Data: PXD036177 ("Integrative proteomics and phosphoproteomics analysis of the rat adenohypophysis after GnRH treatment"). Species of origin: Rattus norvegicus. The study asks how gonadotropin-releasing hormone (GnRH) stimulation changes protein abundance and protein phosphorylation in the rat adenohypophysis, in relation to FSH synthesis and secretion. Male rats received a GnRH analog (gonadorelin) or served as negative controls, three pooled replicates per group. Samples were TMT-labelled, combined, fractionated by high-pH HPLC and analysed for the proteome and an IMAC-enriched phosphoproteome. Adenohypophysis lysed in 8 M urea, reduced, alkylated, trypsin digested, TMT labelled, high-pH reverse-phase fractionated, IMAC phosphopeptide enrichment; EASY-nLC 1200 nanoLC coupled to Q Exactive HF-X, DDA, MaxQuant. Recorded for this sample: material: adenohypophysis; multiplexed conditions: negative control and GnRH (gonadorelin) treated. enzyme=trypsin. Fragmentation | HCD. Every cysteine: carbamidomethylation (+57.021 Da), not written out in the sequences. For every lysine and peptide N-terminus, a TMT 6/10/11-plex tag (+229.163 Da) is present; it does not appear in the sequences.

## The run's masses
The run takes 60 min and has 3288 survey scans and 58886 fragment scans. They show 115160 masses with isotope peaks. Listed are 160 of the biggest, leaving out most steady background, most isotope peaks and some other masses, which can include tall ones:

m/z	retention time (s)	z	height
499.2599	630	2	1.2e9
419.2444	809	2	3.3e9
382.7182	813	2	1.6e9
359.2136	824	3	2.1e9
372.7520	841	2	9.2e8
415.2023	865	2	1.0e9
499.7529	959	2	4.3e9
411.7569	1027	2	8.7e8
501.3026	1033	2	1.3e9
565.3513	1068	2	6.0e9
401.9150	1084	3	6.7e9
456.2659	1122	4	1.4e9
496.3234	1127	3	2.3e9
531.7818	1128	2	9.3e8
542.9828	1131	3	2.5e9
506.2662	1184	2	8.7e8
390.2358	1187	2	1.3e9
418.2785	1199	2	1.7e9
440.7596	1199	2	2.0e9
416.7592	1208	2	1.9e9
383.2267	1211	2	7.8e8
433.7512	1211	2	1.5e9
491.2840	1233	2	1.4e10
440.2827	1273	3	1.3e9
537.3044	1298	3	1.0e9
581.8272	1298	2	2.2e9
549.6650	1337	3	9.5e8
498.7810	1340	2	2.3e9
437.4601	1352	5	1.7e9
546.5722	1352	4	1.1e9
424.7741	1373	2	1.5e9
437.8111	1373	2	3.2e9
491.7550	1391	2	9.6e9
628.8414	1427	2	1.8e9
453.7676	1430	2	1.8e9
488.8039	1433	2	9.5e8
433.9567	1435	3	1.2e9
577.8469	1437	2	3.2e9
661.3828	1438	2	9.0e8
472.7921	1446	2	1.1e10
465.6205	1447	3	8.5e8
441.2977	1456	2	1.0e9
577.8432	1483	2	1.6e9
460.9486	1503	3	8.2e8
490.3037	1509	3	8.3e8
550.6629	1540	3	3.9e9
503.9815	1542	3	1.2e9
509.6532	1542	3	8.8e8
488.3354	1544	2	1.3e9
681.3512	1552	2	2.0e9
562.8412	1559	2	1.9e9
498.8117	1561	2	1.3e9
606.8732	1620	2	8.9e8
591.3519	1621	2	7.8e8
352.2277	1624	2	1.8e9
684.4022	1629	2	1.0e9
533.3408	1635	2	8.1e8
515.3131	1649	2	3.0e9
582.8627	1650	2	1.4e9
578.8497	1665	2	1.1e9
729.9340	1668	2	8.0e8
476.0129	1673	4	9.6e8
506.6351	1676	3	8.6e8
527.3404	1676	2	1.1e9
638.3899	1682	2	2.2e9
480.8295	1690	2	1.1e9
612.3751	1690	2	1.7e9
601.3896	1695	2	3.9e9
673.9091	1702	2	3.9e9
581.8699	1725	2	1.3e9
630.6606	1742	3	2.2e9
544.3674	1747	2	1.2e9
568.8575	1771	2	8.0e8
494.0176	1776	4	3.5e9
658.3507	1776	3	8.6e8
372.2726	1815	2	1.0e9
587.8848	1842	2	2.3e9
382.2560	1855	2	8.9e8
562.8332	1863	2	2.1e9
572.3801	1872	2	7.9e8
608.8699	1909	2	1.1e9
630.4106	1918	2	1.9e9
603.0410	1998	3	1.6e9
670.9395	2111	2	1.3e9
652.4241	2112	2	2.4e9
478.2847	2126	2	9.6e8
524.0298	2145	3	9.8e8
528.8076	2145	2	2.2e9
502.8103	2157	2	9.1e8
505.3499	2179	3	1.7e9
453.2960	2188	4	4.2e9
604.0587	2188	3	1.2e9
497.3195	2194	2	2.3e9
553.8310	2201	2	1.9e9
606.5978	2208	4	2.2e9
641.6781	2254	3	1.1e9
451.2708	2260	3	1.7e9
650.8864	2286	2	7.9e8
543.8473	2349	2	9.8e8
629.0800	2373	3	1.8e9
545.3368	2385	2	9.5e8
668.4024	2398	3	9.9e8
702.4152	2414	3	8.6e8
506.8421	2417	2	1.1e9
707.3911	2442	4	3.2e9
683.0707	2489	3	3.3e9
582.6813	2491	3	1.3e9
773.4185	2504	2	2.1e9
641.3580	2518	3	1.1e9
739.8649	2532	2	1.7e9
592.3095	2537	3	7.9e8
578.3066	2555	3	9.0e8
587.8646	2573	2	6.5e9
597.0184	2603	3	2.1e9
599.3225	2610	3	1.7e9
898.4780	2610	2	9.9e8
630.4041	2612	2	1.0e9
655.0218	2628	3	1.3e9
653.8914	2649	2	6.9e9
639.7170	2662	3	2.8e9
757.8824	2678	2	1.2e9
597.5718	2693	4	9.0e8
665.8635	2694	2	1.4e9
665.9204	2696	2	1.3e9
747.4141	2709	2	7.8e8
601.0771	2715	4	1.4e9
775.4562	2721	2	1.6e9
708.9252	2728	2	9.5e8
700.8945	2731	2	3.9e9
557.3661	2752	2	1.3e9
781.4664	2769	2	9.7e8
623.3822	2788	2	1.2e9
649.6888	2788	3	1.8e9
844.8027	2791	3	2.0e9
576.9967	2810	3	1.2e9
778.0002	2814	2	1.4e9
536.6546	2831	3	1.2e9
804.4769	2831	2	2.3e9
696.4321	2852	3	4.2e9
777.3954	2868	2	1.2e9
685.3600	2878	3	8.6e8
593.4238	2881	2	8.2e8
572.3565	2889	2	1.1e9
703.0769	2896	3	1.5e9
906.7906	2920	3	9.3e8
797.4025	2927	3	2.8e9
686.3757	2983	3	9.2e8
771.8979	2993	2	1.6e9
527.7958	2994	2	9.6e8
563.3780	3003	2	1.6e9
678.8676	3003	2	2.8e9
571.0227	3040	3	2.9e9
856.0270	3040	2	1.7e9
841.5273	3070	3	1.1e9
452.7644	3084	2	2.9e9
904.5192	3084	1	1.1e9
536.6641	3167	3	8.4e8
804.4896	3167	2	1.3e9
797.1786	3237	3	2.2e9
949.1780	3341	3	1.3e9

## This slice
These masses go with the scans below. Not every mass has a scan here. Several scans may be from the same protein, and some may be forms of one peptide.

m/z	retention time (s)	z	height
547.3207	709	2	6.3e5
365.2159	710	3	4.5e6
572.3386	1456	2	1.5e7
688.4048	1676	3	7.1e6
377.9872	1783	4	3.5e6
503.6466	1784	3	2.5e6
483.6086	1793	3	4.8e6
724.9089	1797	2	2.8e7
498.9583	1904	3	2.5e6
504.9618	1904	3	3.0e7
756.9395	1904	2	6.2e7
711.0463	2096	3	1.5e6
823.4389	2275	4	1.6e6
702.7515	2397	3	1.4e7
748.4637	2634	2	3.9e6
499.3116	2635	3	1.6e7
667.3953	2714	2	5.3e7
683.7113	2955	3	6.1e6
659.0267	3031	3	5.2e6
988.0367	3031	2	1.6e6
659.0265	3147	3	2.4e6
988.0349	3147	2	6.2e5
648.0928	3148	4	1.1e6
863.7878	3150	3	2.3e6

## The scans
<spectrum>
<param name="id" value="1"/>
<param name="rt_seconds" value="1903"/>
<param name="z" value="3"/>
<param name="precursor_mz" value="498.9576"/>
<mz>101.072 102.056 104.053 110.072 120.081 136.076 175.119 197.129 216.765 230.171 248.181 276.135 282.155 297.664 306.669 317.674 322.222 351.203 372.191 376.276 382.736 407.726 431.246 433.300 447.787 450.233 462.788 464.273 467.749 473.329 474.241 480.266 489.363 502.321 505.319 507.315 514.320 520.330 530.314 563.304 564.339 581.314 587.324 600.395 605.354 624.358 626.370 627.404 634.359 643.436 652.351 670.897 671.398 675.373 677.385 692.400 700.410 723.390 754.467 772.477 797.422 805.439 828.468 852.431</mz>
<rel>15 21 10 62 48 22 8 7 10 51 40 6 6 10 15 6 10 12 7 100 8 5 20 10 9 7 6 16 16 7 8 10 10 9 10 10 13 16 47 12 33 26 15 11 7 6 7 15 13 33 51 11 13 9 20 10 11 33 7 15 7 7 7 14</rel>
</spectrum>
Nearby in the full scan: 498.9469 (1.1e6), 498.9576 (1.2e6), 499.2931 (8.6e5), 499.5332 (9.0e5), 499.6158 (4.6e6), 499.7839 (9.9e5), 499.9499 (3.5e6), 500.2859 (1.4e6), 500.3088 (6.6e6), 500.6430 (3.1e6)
Candidate sequences:
  SYTAAEAT[Dehydrated]LK	85%
Source protein: Ubiquitin-like modifier activating enzyme 6 (Uba6, A0ABK0LTY5)
Peak labels:
* 376.276 = y1
* 489.363 = y2
* 643.436 = y4
* 322.222 = y4^2
* 772.477 = y5
* 480.266 = b2
* 581.314 = b3
* 652.351 = b4
* 723.390 = b5
* 852.431 = b6
* 754.467 = y5-H2O
* 563.304 = b3-H2O
* 624.358 = a4
* 102.056 = immonium E
* 136.076 = immonium Y
* 230.171 = tag ion

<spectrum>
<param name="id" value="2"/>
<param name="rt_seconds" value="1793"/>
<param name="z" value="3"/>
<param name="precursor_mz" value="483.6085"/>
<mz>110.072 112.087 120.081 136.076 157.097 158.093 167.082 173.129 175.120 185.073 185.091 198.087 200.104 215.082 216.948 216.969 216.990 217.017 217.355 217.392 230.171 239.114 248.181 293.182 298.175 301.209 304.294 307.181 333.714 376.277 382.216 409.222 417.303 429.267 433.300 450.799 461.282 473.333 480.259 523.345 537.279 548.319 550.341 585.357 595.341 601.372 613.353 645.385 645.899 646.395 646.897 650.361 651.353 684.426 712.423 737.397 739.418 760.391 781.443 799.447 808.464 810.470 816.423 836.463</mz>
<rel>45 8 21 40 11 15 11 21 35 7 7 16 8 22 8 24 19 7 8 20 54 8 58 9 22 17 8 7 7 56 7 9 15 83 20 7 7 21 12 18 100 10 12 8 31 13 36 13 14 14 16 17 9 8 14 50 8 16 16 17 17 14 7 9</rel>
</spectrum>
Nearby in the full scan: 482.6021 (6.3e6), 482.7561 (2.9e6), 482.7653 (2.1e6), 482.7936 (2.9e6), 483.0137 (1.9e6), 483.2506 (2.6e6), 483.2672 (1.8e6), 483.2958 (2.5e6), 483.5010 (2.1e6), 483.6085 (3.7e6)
Candidate sequences:
  AQPSVSLGAAYR	99%
Source protein: RNA-binding protein 14 (Rbm14, M0R9Q1)
Peak labels:
* 175.120 = y1
* 409.222 = y3
* 480.259 = y4
* 537.279 = y5
* 650.361 = y6
* 737.397 = y7
* 836.463 = y8
* 301.209 = b1
* 429.267 = b2
* 613.353 = b4
* 712.423 = b5
* 799.447 = b6
* 158.093 = y1-NH3
* 595.341 = b4-H2O
* 781.443 = b6-H2O
* 585.357 = a4
* 684.426 = a5
* 200.104 = internal GAA
* 112.087 = immonium R-NH3
* 136.076 = immonium Y
* 230.171 = tag ion

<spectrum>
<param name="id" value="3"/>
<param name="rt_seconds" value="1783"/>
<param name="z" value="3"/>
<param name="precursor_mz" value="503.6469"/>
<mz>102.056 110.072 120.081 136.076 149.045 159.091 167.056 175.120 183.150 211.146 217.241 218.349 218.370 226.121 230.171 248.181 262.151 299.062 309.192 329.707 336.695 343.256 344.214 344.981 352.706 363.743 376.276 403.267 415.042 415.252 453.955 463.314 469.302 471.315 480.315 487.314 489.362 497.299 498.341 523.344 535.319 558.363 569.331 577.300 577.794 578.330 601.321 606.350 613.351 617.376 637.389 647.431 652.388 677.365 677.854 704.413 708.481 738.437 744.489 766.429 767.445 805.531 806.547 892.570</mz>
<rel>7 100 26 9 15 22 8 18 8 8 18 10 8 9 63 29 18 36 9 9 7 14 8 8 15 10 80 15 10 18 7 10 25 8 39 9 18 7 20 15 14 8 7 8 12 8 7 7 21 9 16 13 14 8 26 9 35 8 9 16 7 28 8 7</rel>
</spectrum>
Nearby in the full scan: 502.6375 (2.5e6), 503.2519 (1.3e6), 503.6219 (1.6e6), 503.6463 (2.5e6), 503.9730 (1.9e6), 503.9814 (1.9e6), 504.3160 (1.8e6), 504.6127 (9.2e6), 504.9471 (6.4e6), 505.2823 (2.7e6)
Candidate sequences:
  IHHSPPLPILR	99%
Source protein: Amine oxidase [flavin-containing] B (Maob, P19643)
Peak labels:
* 175.120 = y1
* 498.341 = y4
* 708.481 = y6
* 805.531 = y7
* 403.267 = y7^2
* 892.570 = y8
* 343.256 = b1
* 480.315 = b2
* 617.376 = b3
* 309.192 = b3^2
* 704.413 = b4
* 352.706 = b4^2
* 497.299 = b7-H2O^2
* 110.072 = immonium H
* 230.171 = tag ion

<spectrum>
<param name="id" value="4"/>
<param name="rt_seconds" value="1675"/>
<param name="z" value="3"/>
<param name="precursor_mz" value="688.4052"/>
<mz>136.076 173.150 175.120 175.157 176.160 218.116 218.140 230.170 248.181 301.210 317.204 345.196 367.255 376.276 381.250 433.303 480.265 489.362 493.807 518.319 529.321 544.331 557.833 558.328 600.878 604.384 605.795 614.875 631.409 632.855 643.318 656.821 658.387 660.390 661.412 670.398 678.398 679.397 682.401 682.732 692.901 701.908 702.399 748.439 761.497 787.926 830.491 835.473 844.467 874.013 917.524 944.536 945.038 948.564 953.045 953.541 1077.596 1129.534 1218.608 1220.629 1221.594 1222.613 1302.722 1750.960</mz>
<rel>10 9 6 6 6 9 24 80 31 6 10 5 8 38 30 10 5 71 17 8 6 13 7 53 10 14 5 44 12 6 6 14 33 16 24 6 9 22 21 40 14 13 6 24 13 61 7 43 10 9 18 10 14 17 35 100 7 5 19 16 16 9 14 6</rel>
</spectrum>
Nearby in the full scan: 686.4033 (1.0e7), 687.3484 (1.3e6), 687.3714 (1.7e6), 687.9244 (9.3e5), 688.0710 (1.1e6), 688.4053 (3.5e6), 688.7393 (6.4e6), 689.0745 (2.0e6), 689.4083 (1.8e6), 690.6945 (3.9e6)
Candidate sequences:
  SSKPQELSSGDLK	99%
Source protein: Tyrosine-protein phosphatase non-receptor type 12 (Ptpn12, A6K5C4)
Peak labels:
* 376.276 = y1
* 489.362 = y2
* 604.384 = y3
* 661.412 = y4
* 748.439 = y5
* 835.473 = y6
* 948.564 = y7
* 1077.596 = y8
* 1302.722 = y10
* 830.491 = y11^2
* 874.013 = y12^2
* 317.204 = b1
* 761.497 = b3
* 381.250 = b3^2
* 493.807 = b5^2
* 558.328 = b6^2
* 614.875 = b7^2
* 658.387 = b8^2
* 701.908 = b9^2
* 787.926 = b11^2
* 844.467 = b12^2
* 692.901 = b9-H2O^2
* 682.401 = p-H2O^3
* 682.732 = p-NH3^3
* 230.170 = tag ion

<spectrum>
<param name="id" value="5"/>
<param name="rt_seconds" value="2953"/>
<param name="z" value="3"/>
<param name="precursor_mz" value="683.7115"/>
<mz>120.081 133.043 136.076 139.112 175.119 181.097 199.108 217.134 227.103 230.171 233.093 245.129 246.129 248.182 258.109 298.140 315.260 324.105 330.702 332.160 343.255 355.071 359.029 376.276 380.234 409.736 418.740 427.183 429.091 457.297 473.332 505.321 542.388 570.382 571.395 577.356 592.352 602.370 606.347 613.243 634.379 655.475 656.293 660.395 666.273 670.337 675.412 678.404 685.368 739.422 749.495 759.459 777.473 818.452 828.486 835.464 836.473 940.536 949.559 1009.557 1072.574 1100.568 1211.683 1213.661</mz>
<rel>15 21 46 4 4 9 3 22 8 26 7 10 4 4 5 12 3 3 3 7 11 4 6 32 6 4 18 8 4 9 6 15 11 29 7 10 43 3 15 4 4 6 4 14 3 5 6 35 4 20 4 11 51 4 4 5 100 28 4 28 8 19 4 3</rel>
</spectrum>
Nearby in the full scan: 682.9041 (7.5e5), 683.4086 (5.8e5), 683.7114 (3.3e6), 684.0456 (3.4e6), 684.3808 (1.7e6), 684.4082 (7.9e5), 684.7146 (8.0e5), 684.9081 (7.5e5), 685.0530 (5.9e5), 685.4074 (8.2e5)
Candidate sequences:
  LYATVYCIPFSEK	99%
Source protein: Ubiquitin-like modifier activating enzyme 6 (Uba6, A0ABK0LTY5)
Peak labels:
* 376.276 = y1
* 505.321 = y2
* 592.352 = y3
* 739.422 = y4
* 836.473 = y5
* 418.740 = y5^2
* 949.559 = y6
* 343.255 = b1
* 577.356 = b3
* 678.404 = b4
* 777.473 = b5
* 940.536 = b6
* 1100.568 = b7
* 1213.661 = b8
* 409.736 = y5-H2O^2
* 660.395 = b4-H2O
* 759.459 = b5-H2O
* 315.260 = a1
* 1072.574 = a7
* 217.134 = internal PF-CO
* 245.129 = internal PF
* 332.160 = internal PFS
* 120.081 = immonium F
* 133.043 = immonium C(cam)
* 136.076 = immonium Y
* 230.171 = tag ion

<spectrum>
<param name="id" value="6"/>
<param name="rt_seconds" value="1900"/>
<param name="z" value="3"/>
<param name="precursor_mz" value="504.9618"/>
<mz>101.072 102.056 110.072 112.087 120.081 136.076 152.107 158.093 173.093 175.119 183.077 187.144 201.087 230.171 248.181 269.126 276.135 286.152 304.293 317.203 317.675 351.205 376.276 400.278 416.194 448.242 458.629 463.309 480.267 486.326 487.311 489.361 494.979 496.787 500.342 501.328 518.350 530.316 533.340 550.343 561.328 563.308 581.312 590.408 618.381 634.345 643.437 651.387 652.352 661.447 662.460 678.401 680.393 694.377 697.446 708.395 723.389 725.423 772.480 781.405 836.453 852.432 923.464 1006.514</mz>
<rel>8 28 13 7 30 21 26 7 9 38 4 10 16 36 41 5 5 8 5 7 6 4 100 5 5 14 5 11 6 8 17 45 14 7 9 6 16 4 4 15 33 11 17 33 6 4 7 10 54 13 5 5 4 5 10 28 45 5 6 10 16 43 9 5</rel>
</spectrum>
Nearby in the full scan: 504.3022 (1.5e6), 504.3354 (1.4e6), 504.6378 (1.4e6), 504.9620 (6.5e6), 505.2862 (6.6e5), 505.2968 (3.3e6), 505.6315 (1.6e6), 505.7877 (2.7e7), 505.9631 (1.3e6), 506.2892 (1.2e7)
Compared with scan 1, this peptide measures about 18.01 Da heavier. Shared peaks include that scan's b2, b3, b4, b5, b6, y1 and y2. Shifted by that mass: that scan's y4 to 661.447.
Candidate sequences:
  SYTAAEATLK	99%
Source protein: Ubiquitin-like modifier activating enzyme 6 (Uba6, A0ABK0LTY5)
Peak labels:
* 376.276 = y1
* 489.361 = y2
* 590.408 = y3
* 661.447 = y4
* 317.203 = b1
* 480.267 = b2
* 581.312 = b3
* 652.352 = b4
* 723.389 = b5
* 852.432 = b6
* 923.464 = b7
* 643.437 = y4-H2O
* 772.480 = y5-H2O
* 563.308 = b3-H2O
* 634.345 = b4-H2O
* 1006.514 = b8-H2O
* 173.093 = internal TA
* 183.077 = internal AE-H2O
* 201.087 = internal AE
* 102.056 = immonium E
* 136.076 = immonium Y
* 230.171 = tag ion

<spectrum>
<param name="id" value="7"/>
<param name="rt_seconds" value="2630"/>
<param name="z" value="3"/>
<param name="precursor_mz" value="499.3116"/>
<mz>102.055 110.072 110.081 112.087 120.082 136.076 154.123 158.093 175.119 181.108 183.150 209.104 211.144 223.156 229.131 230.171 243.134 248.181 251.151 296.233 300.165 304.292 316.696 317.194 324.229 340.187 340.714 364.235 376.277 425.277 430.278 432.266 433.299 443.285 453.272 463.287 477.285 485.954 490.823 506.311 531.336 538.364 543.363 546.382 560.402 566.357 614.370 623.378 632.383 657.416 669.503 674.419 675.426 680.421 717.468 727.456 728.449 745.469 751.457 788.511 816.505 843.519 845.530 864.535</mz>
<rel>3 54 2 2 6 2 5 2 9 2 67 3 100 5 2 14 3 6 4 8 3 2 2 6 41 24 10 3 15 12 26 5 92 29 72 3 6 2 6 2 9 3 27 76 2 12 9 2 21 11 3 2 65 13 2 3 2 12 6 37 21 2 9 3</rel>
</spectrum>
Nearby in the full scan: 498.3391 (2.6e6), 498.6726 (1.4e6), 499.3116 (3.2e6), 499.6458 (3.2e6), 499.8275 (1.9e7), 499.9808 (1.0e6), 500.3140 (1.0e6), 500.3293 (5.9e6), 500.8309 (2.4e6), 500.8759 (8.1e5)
Candidate sequences:
  TTVTLAHLLAAR	99%
Source protein: Family with sequence similarity 98, member B (Fam98b, D4AE02)
Peak labels:
* 175.119 = y1
* 317.194 = y3
* 430.278 = y4
* 543.363 = y5
* 680.421 = y6
* 340.714 = y6^2
* 751.457 = y7
* 864.535 = y8
* 432.266 = b2
* 531.336 = b3
* 632.383 = b4
* 745.469 = b5
* 816.505 = b6
* 477.285 = b7^2
* 158.093 = y1-NH3
* 229.131 = y2-NH3
* 300.165 = y3-NH3
* 614.370 = b4-H2O
* 727.456 = b5-H2O
* 717.468 = a5
* 788.511 = a6
* 364.235 = internal HLL
* 110.072 = immonium H
* 112.087 = immonium R-NH3
* 230.171 = tag ion

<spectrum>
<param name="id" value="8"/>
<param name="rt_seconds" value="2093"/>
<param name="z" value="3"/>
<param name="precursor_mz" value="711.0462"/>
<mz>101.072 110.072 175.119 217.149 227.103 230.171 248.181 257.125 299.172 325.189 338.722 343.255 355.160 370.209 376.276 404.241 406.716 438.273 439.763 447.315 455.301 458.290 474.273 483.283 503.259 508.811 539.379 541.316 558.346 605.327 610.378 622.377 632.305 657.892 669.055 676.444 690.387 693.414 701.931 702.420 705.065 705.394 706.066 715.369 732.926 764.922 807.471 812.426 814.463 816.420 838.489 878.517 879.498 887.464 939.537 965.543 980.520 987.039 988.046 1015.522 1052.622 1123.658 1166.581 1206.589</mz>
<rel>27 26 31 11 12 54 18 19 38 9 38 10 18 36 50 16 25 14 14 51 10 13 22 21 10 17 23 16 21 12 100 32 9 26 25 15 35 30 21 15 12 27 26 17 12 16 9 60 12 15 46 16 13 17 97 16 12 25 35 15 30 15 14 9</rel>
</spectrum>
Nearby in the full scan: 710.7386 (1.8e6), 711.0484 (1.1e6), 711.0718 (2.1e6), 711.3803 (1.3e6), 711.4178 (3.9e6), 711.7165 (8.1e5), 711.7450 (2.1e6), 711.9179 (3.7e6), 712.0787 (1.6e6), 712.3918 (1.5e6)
Candidate sequences:
  PVLHMASPEQPPTDLNR	99%
Source protein: Tyrosine-protein phosphatase non-receptor type 12 (Ptpn12, A6K5C4)
Peak labels:
* 175.119 = y1
* 715.369 = y6
* 812.426 = y7
* 406.716 = y7^2
* 1166.581 = y10
* 539.379 = b3
* 676.444 = b4
* 338.722 = b4^2
* 807.471 = b5
* 404.241 = b5^2
* 878.517 = b6
* 439.763 = b6^2
* 965.543 = b7
* 483.283 = b7^2
* 474.273 = b7-H2O^2
* 355.160 = internal PEQ
* 101.072 = immonium Q
* 110.072 = immonium H
* 230.171 = tag ion

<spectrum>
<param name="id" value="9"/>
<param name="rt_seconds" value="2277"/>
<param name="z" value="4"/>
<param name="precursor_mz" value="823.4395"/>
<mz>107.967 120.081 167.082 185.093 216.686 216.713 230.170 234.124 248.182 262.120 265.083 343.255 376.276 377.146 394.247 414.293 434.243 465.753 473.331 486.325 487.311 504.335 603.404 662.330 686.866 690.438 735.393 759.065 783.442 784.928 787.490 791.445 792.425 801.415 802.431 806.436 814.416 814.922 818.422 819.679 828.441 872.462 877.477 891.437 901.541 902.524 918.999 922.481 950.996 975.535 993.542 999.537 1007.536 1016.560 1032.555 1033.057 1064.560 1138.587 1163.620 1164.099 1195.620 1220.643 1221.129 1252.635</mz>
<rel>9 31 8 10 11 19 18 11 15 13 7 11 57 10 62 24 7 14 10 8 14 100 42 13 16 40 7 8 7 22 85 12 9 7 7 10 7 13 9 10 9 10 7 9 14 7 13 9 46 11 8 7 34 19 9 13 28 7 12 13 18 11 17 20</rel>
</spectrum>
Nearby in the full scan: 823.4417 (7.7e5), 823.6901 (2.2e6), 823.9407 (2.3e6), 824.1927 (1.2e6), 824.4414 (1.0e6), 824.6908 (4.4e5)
Candidate sequences:
  LAPASNM[Oxidation]ASQRPVSSTGINFDNPSVQK	99%
Source protein: Nuclear receptor coactivator 5 (Ncoa5, A0A8I6AHM9)
Peak labels:
* 376.276 = y1
* 504.335 = y2
* 603.404 = y3
* 690.438 = y4
* 787.490 = y5
* 394.247 = y5^2
* 901.541 = y6
* 1016.560 = y7
* 1163.620 = y8
* 818.422 = y13^2
* 343.255 = b1
* 414.293 = b2
* 686.866 = b11^2
* 735.393 = b12^2
* 784.928 = b13^2
* 828.441 = b14^2
* 922.481 = b16^2
* 950.996 = b17^2
* 1007.536 = b18^2
* 1064.560 = b19^2
* 1195.620 = b21^2
* 1252.635 = b22^2
* 486.325 = y2-H2O
* 487.311 = y2-NH3
* 999.537 = y7-NH3
* 167.082 = internal PS-H2O
* 185.093 = internal PS
* 234.124 = internal NF-CO
* 262.120 = internal NF
* 377.146 = internal NFD
* 120.081 = immonium F
* 230.170 = tag ion

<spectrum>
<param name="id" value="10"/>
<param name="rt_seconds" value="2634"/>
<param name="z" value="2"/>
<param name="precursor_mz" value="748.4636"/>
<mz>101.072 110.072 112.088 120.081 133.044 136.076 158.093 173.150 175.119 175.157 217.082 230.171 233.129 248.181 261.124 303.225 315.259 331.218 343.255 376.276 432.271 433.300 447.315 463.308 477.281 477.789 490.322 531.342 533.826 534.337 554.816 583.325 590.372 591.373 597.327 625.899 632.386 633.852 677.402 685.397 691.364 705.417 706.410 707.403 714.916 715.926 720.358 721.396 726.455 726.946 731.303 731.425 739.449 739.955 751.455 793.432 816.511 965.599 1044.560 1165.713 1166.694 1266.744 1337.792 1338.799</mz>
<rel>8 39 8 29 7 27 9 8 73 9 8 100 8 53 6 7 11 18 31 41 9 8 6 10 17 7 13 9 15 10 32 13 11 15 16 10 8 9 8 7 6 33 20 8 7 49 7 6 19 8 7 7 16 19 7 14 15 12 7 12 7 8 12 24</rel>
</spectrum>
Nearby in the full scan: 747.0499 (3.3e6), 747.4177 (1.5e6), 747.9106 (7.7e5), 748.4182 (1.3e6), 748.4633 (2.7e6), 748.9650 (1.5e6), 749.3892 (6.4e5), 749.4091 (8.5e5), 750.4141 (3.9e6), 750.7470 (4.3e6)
Same neutral mass as scan 7, in a different charge state and at about the same time. Shared peaks include that scan's b2, b3, b4, b6, b7^2, y1 and y7.
Candidate sequences:
  TTVTLAHLLAAR	99%
Source protein: Family with sequence similarity 98, member B (Fam98b, D4AE02)
Peak labels:
* 175.119 = y1
* 751.455 = y7
* 965.599 = y9
* 1165.713 = y11
* 331.218 = b1
* 432.271 = b2
* 531.342 = b3
* 632.386 = b4
* 816.511 = b6
* 477.281 = b7^2
* 533.826 = b8^2
* 590.372 = b9^2
* 625.899 = b10^2
* 158.093 = y1-NH3
* 303.225 = a1
* 739.449 = p-H2O^2
* 739.955 = p-NH3^2
* 110.072 = immonium H
* 112.088 = immonium R-NH3
* 230.171 = tag ion

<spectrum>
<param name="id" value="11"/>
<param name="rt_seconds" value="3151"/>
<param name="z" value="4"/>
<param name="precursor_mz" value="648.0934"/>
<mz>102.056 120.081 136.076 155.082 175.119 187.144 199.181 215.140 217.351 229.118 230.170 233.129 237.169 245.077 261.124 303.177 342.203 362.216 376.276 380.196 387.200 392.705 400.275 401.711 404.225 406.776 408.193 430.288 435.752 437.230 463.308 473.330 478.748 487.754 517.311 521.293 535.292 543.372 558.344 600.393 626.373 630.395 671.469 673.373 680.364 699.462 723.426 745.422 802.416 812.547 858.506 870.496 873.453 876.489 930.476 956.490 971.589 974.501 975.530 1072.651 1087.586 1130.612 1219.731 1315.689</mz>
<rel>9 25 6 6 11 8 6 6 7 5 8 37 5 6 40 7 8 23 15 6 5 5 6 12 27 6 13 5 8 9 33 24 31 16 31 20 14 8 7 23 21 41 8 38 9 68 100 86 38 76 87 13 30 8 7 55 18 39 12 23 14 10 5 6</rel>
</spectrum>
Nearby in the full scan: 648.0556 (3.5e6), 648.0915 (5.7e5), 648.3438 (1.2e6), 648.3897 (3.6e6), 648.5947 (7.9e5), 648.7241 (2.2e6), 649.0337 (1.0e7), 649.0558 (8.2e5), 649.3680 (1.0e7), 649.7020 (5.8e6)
Candidate sequences:
  NSEICQEVQAICDALGVPK	60%
Source protein: Family with sequence similarity 98, member B (Fam98b, D4AE02), if the peptide is right
Peak labels:
* 376.276 = y1
* 473.330 = y2
* 237.169 = y2^2
* 673.373 = b4
* 102.056 = immonium E
* 230.170 = tag ion
Likely co-fragmented peptide: GIGTDEATIIDIITQR/3 at m/z 649.03, with y1 175.119, y2 303.177, b2 400.275, y3 404.225, y4 517.311, b4 558.344, y5 630.395, y6 745.422, b6 802.416, y7 858.506, b7 873.453, y8 971.589, b8 974.501, b9 1087.586, b11 1315.689

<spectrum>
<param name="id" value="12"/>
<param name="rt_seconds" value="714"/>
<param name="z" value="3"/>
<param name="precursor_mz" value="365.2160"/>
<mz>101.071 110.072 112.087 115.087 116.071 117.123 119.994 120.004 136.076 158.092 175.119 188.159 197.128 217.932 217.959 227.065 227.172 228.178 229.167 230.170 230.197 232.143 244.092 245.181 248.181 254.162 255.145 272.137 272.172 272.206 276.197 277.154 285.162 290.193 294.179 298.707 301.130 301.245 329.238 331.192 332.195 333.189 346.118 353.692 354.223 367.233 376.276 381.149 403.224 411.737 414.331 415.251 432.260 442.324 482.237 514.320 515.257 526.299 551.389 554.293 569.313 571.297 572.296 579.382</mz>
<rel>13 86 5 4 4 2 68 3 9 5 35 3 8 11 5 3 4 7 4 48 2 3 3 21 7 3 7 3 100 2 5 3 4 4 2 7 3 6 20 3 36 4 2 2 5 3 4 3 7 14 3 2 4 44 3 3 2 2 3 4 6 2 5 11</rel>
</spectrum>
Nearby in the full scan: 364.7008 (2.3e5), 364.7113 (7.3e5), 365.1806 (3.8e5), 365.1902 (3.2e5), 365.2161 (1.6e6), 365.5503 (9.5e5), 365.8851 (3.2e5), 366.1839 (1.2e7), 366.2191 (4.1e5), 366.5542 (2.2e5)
Candidate sequences:
  VLHQDPR	99%
Source protein: Ubiquitin-like modifier activating enzyme 6 (Uba6, A0ABK0LTY5)
Peak labels:
* 175.119 = y1
* 272.172 = y2
* 515.257 = y4
* 329.238 = b1
* 442.324 = b2
* 579.382 = b3
* 290.193 = b3^2
* 354.223 = b4^2
* 411.737 = b5^2
* 158.092 = y1-NH3
* 254.162 = y2-H2O
* 255.145 = y2-NH3
* 403.224 = b5-NH3^2
* 301.245 = a1
* 414.331 = a2
* 551.389 = a3
* 244.092 = internal QD
* 381.149 = internal HQD
* 101.071 = immonium Q
* 110.072 = immonium H
* 112.087 = immonium R-NH3
* 230.170 = tag ion

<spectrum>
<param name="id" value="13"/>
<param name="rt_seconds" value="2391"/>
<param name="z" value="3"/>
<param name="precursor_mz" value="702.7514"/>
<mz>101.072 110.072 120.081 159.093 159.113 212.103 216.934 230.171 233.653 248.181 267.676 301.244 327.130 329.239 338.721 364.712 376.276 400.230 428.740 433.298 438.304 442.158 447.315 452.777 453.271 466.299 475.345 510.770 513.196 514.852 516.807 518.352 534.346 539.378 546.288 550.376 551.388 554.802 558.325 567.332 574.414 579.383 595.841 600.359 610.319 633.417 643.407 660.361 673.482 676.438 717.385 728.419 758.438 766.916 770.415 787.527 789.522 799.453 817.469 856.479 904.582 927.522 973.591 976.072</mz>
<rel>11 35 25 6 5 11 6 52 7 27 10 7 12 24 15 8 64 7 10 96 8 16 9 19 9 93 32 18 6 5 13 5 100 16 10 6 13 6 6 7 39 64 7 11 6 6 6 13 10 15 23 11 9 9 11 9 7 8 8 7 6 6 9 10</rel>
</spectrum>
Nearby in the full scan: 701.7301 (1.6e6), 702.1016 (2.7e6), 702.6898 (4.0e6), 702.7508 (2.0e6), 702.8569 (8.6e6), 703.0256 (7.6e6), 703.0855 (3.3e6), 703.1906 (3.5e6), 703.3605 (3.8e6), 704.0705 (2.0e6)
Candidate sequences:
  PVIHIDQTGENVVVK	99%
Source protein: Amine oxidase [flavin-containing] B (Maob, P19643)
Peak labels:
* 376.276 = y1
* 475.345 = y2
* 574.414 = y3
* 673.482 = y4
* 787.527 = y5
* 973.591 = y7
* 539.378 = b3
* 676.438 = b4
* 338.721 = b4^2
* 789.522 = b5
* 452.777 = b6^2
* 516.807 = b7^2
* 567.332 = b8^2
* 595.841 = b9^2
* 660.361 = b10^2
* 717.385 = b11^2
* 766.916 = b12^2
* 558.325 = b8-H2O^2
* 101.072 = immonium Q
* 110.072 = immonium H
* 230.171 = tag ion

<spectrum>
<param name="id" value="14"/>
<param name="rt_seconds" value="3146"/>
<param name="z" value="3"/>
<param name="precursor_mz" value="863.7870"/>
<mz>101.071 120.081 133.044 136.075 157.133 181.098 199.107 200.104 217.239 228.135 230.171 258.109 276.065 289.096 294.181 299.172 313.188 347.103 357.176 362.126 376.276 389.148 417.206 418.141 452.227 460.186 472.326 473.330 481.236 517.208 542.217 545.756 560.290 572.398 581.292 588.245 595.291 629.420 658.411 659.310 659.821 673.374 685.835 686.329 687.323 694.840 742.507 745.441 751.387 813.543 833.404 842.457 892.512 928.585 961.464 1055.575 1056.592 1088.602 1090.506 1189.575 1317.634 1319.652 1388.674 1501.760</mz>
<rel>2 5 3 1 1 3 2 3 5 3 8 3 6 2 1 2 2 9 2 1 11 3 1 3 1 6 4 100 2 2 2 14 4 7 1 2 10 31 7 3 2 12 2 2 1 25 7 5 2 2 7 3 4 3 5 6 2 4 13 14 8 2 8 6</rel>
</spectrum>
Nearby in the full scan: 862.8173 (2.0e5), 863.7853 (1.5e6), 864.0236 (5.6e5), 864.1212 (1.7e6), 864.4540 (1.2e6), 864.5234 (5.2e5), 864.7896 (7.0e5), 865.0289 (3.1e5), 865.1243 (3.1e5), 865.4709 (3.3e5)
Candidate sequences:
  NSEICQEVQAICDALGVPK	99%
Source protein: Family with sequence similarity 98, member B (Fam98b, D4AE02)
Peak labels:
* 376.276 = y1
* 473.330 = y2
* 572.398 = y3
* 629.420 = y4
* 742.507 = y5
* 813.543 = y6
* 1088.602 = y8
* 560.290 = b3
* 673.374 = b4
* 833.404 = b5
* 961.464 = b6
* 1090.506 = b7
* 1189.575 = b8
* 1317.634 = b9
* 1388.674 = b10
* 1501.760 = b11
* 200.104 = internal QA
* 228.135 = internal VQ
* 258.109 = internal QE
* 276.065 = internal CD
* 289.096 = internal CQ
* 299.172 = internal VQA
* 313.188 = internal QAI
* 347.103 = internal CDA
* 357.176 = internal QEV
* 389.148 = internal ICD
* 418.141 = internal CQE
* 460.186 = internal AICD
* 517.208 = internal CQEV
* 101.071 = immonium Q
* 133.044 = immonium C(cam)
* 230.171 = tag ion

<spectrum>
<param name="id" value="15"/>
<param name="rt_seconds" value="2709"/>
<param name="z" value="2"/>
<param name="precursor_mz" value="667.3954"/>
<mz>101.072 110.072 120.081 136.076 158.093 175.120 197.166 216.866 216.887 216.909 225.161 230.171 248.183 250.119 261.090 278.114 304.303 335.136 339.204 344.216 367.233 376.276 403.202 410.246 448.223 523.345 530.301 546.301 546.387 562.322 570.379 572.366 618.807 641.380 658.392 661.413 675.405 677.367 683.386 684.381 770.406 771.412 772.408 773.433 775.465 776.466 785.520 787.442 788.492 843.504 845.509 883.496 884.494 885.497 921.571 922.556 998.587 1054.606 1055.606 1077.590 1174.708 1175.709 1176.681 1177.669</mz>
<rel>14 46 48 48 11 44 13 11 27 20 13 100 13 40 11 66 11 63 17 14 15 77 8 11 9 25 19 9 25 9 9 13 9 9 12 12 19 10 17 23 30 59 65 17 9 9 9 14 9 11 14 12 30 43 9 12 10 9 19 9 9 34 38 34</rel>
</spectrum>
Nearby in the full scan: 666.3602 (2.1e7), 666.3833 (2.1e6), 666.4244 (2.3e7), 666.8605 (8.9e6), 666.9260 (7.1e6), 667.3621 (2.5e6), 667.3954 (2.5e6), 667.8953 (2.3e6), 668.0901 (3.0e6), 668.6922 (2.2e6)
Candidate sequences:
  NFALLGVGTGR	90%
Source protein: Ubiquitin-like modifier activating enzyme 6 (Uba6, A0ABK0LTY5)
Peak labels:
* 175.120 = y1
* 546.301 = y6
* 843.504 = y9
* 344.216 = b1
* 562.322 = b3
* 675.405 = b4
* 788.492 = b5
* 845.509 = b6
* 158.093 = y1-NH3
* 641.380 = y7-H2O
* 658.392 = p-H2O^2
* 120.081 = immonium F
* 230.171 = tag ion

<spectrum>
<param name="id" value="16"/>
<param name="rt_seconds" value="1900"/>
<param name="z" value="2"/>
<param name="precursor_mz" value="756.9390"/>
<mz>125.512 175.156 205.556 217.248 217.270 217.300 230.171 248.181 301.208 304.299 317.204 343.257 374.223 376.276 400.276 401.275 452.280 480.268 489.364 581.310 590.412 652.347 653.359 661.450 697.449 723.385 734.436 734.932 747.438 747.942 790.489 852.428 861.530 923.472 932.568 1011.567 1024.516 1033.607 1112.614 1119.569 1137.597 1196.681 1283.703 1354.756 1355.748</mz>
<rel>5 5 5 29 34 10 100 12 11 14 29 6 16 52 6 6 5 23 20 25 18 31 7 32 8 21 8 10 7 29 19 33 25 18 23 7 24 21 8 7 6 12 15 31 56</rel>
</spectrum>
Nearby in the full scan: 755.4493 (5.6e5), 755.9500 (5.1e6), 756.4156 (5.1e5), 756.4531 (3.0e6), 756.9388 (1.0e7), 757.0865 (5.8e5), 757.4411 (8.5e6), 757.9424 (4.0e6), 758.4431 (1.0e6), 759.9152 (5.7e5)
The same neutral mass as scan 6, at another charge and at about the same time. Shared peaks include scan 6's b4, b5, b6, b7, y1, y2, y3 and y4.
Candidate sequences:
  SYTAAEATLK	99%
Source protein: Ubiquitin-like modifier activating enzyme 6 (Uba6, A0ABK0LTY5)
Peak labels:
* 376.276 = y1
* 489.364 = y2
* 590.412 = y3
* 661.450 = y4
* 790.489 = y5
* 861.530 = y6
* 932.568 = y7
* 1033.607 = y8
* 1196.681 = y9
* 317.204 = b1
* 480.268 = b2
* 581.310 = b3
* 652.347 = b4
* 723.385 = b5
* 852.428 = b6
* 923.472 = b7
* 1024.516 = b8
* 1137.597 = b9
* 1119.569 = b9-H2O
* 747.942 = p-H2O^2
* 230.171 = tag ion

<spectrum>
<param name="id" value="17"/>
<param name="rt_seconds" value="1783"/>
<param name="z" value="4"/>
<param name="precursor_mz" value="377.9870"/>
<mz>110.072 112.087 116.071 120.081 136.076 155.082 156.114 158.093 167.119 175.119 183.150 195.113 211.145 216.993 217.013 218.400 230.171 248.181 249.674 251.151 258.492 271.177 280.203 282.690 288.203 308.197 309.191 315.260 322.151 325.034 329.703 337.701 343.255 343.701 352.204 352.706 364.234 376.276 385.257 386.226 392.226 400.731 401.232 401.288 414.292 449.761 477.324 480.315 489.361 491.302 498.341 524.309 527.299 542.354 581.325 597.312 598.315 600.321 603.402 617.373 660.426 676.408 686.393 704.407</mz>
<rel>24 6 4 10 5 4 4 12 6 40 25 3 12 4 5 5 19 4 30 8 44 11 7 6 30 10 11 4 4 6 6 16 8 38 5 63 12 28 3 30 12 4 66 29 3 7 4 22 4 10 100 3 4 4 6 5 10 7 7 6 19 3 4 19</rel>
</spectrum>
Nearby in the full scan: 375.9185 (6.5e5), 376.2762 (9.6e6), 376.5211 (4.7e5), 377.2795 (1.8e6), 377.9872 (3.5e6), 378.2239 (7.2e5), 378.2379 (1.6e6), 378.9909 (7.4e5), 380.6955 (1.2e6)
The same neutral mass as scan 3, in a different charge state and at about the same time. Shared peaks include scan 3's b1, b2, b3, b3^2, b4, b4^2, y1 and y4.
Candidate sequences:
  IHHSPPLPILR	99%
Source protein: Amine oxidase [flavin-containing] B (Maob, P19643)
Peak labels:
* 175.119 = y1
* 288.203 = y2
* 401.288 = y3
* 498.341 = y4
* 249.674 = y4^2
* 343.255 = b1
* 480.315 = b2
* 617.373 = b3
* 309.191 = b3^2
* 704.407 = b4
* 352.706 = b4^2
* 401.232 = b5^2
* 449.761 = b6^2
* 158.093 = y1-NH3
* 271.177 = y2-NH3
* 686.393 = b4-H2O
* 343.701 = b4-H2O^2
* 392.226 = b5-H2O^2
* 315.260 = a1
* 676.408 = a4
* 167.119 = internal PP-CO
* 183.150 = internal PL-CO
* 195.113 = internal PP
* 211.145 = internal PL
* 308.197 = internal PPL
* 322.151 = internal HSP
* 110.072 = immonium H
* 112.087 = immonium R-NH3
* 230.171 = tag ion

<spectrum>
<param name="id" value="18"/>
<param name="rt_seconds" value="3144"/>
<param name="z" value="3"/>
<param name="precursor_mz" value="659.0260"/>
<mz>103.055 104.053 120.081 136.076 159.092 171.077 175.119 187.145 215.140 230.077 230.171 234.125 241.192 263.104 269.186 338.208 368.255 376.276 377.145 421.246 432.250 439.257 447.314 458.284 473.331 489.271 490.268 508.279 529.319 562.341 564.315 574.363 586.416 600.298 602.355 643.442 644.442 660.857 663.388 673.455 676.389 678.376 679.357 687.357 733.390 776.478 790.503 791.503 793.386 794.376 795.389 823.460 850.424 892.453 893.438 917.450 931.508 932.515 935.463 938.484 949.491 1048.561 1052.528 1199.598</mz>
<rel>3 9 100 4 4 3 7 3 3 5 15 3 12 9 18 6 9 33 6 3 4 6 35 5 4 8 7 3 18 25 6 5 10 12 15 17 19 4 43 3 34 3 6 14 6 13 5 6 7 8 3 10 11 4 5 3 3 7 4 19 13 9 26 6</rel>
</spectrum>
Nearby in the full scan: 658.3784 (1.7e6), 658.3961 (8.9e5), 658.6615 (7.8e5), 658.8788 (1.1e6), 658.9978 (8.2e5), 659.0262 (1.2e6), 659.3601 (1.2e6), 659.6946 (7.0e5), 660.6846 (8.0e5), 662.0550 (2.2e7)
Candidate sequences:
  EVAFFN[Deamidated]NFLTDAK	95%
Source protein: Arsenite-resistance protein 2 (Srrt, A0A8I6AM26)
Peak labels:
* 376.276 = y1
* 447.314 = y2
* 562.341 = y3
* 663.388 = y4
* 776.478 = y5
* 458.284 = b2
* 529.319 = b3
* 676.389 = b4
* 823.460 = b5
* 938.484 = b6
* 1052.528 = b7
* 1199.598 = b8
* 187.145 = internal LT-CO
* 215.140 = internal LT
* 230.077 = internal N[Deamidated]N
* 263.104 = internal FN[Deamidated]
* 377.145 = internal FN[Deamidated]N
* 120.081 = immonium F
* 230.171 = tag ion

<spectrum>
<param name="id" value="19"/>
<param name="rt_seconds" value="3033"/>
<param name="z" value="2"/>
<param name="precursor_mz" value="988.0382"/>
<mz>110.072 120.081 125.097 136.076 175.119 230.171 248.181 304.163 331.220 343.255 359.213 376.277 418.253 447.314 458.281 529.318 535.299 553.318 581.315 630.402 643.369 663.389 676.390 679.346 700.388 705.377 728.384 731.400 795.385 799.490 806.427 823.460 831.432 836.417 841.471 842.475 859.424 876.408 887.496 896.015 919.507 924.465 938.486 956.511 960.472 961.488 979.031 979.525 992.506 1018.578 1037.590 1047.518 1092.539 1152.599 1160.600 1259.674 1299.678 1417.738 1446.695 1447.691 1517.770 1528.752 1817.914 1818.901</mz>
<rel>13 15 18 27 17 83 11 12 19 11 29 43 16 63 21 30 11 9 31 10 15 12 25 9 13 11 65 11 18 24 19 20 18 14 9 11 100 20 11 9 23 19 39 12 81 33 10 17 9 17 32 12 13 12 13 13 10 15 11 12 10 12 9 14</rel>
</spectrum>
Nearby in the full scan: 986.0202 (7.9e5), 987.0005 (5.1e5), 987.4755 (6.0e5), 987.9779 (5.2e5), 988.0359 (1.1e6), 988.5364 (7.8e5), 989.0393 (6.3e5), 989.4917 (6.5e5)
Same neutral mass as scan 18, at another charge, but 2 min earlier. Shared peaks include that scan's b2, b3, b4, b5, b6, y1, y2 and y4.
Candidate sequences:
  EVAFFN[Deamidated]NFLTDAK	99%
Source protein: Arsenite-resistance protein 2 (Srrt, A0A8I6AM26)
Peak labels:
* 376.277 = y1
* 447.314 = y2
* 663.389 = y4
* 1037.590 = y7
* 1152.599 = y8
* 1299.678 = y9
* 1517.770 = y11
* 359.213 = b1
* 458.281 = b2
* 529.318 = b3
* 676.390 = b4
* 823.460 = b5
* 938.486 = b6
* 1528.752 = b11
* 331.220 = a1
* 979.031 = p-H2O^2
* 979.525 = p-NH3^2
* 120.081 = immonium F
* 230.171 = tag ion

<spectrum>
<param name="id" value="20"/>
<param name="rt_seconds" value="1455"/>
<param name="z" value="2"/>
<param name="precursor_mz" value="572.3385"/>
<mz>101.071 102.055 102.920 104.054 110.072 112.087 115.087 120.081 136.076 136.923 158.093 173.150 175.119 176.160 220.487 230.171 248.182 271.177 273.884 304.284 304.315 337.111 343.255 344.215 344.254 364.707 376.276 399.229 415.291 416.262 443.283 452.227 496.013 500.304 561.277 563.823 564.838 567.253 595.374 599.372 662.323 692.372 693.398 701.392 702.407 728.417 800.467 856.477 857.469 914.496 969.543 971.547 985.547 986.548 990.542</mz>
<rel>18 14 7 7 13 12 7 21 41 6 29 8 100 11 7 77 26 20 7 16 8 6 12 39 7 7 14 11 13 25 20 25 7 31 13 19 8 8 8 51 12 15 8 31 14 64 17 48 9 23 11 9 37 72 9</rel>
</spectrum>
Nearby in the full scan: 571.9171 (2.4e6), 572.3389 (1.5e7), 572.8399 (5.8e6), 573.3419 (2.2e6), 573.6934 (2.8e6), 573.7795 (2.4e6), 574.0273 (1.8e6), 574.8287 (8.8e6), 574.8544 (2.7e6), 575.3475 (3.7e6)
Candidate sequences:
  NVGVEQLR	99%
Source protein: Phosphatidylglycerophosphatase and protein-tyrosine phosphatase 1 (Ptpmt1, P0C089)
Peak labels:
* 175.119 = y1
* 416.262 = y3
* 701.392 = y6
* 800.467 = y7
* 344.215 = b1
* 443.283 = b2
* 500.304 = b3
* 599.372 = b4
* 728.417 = b5
* 856.477 = b6
* 158.093 = y1-NH3
* 271.177 = y2-NH3
* 415.291 = a2
* 563.823 = p-NH3^2
* 101.071 = immonium Q
* 102.055 = immonium E
* 112.087 = immonium R-NH3
* 230.171 = tag ion

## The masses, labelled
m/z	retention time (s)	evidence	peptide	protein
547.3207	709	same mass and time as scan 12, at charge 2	VLHQDPR	Uba6
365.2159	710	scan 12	VLHQDPR	Uba6
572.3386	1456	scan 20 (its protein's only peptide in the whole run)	NVGVEQLR	Ptpmt1 (rests on one peptide)
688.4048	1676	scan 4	SSKPQELSSGDLK	Ptpn12
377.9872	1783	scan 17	IHHSPPLPILR	Maob
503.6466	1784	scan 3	IHHSPPLPILR	Maob
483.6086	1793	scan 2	AQPSVSLGAAYR	Rbm14
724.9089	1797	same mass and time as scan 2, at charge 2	AQPSVSLGAAYR	Rbm14
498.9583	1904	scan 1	SYTAAEAT[Dehydrated]LK	Uba6
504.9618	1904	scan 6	SYTAAEATLK	Uba6
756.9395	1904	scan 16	SYTAAEATLK	Uba6
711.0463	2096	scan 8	PVLHMASPEQPPTDLNR	Ptpn12
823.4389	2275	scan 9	LAPASNM[Oxidation]ASQRPVSSTGINFDNPSVQK	Ncoa5
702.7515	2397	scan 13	PVIHIDQTGENVVVK	Maob
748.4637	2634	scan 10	TTVTLAHLLAAR	Fam98b
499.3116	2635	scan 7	TTVTLAHLLAAR	Fam98b
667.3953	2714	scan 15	NFALLGVGTGR	Uba6
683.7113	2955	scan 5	LYATVYCIPFSEK	Uba6
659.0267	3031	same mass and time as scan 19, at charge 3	EVAFFN[Deamidated]NFLTDAK	Srrt
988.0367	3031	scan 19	EVAFFN[Deamidated]NFLTDAK	Srrt
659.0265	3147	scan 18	EVAFFN[Deamidated]NFLTDAK	Srrt
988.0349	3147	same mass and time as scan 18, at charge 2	EVAFFN[Deamidated]NFLTDAK	Srrt
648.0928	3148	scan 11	NSEICQEVQAICDALGVPK (uncertain)	Fam98b, if the peptide is right
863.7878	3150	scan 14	NSEICQEVQAICDALGVPK	Fam98b

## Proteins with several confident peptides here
- Scans 1, 5, 6, 12, 15 and 16: 4 peptides of Ubiquitin-like modifier activating enzyme 6 (Uba6, A0ABK0LTY5). These scans cover residues 240-246, 742-752, 786-795 and 1028-1040 of its 1317 residues.
- Scans 3, 13 and 17: 2 peptides of Amine oxidase [flavin-containing] B (Maob, P19643). These scans cover residues 234-248 and 272-282 of its 520 residues.
- Scans 4 and 8: 2 peptides of Tyrosine-protein phosphatase non-receptor type 12 (Ptpn12, A6K5C4). These scans cover residues 390-406 and 474-486 of its 766 residues.
- Scans 7, 10 and 14: 2 peptides of Family with sequence similarity 98, member B (Fam98b, D4AE02). These scans cover residues 143-161 and 264-275 of its 434 residues. Scan 11 may belong here too.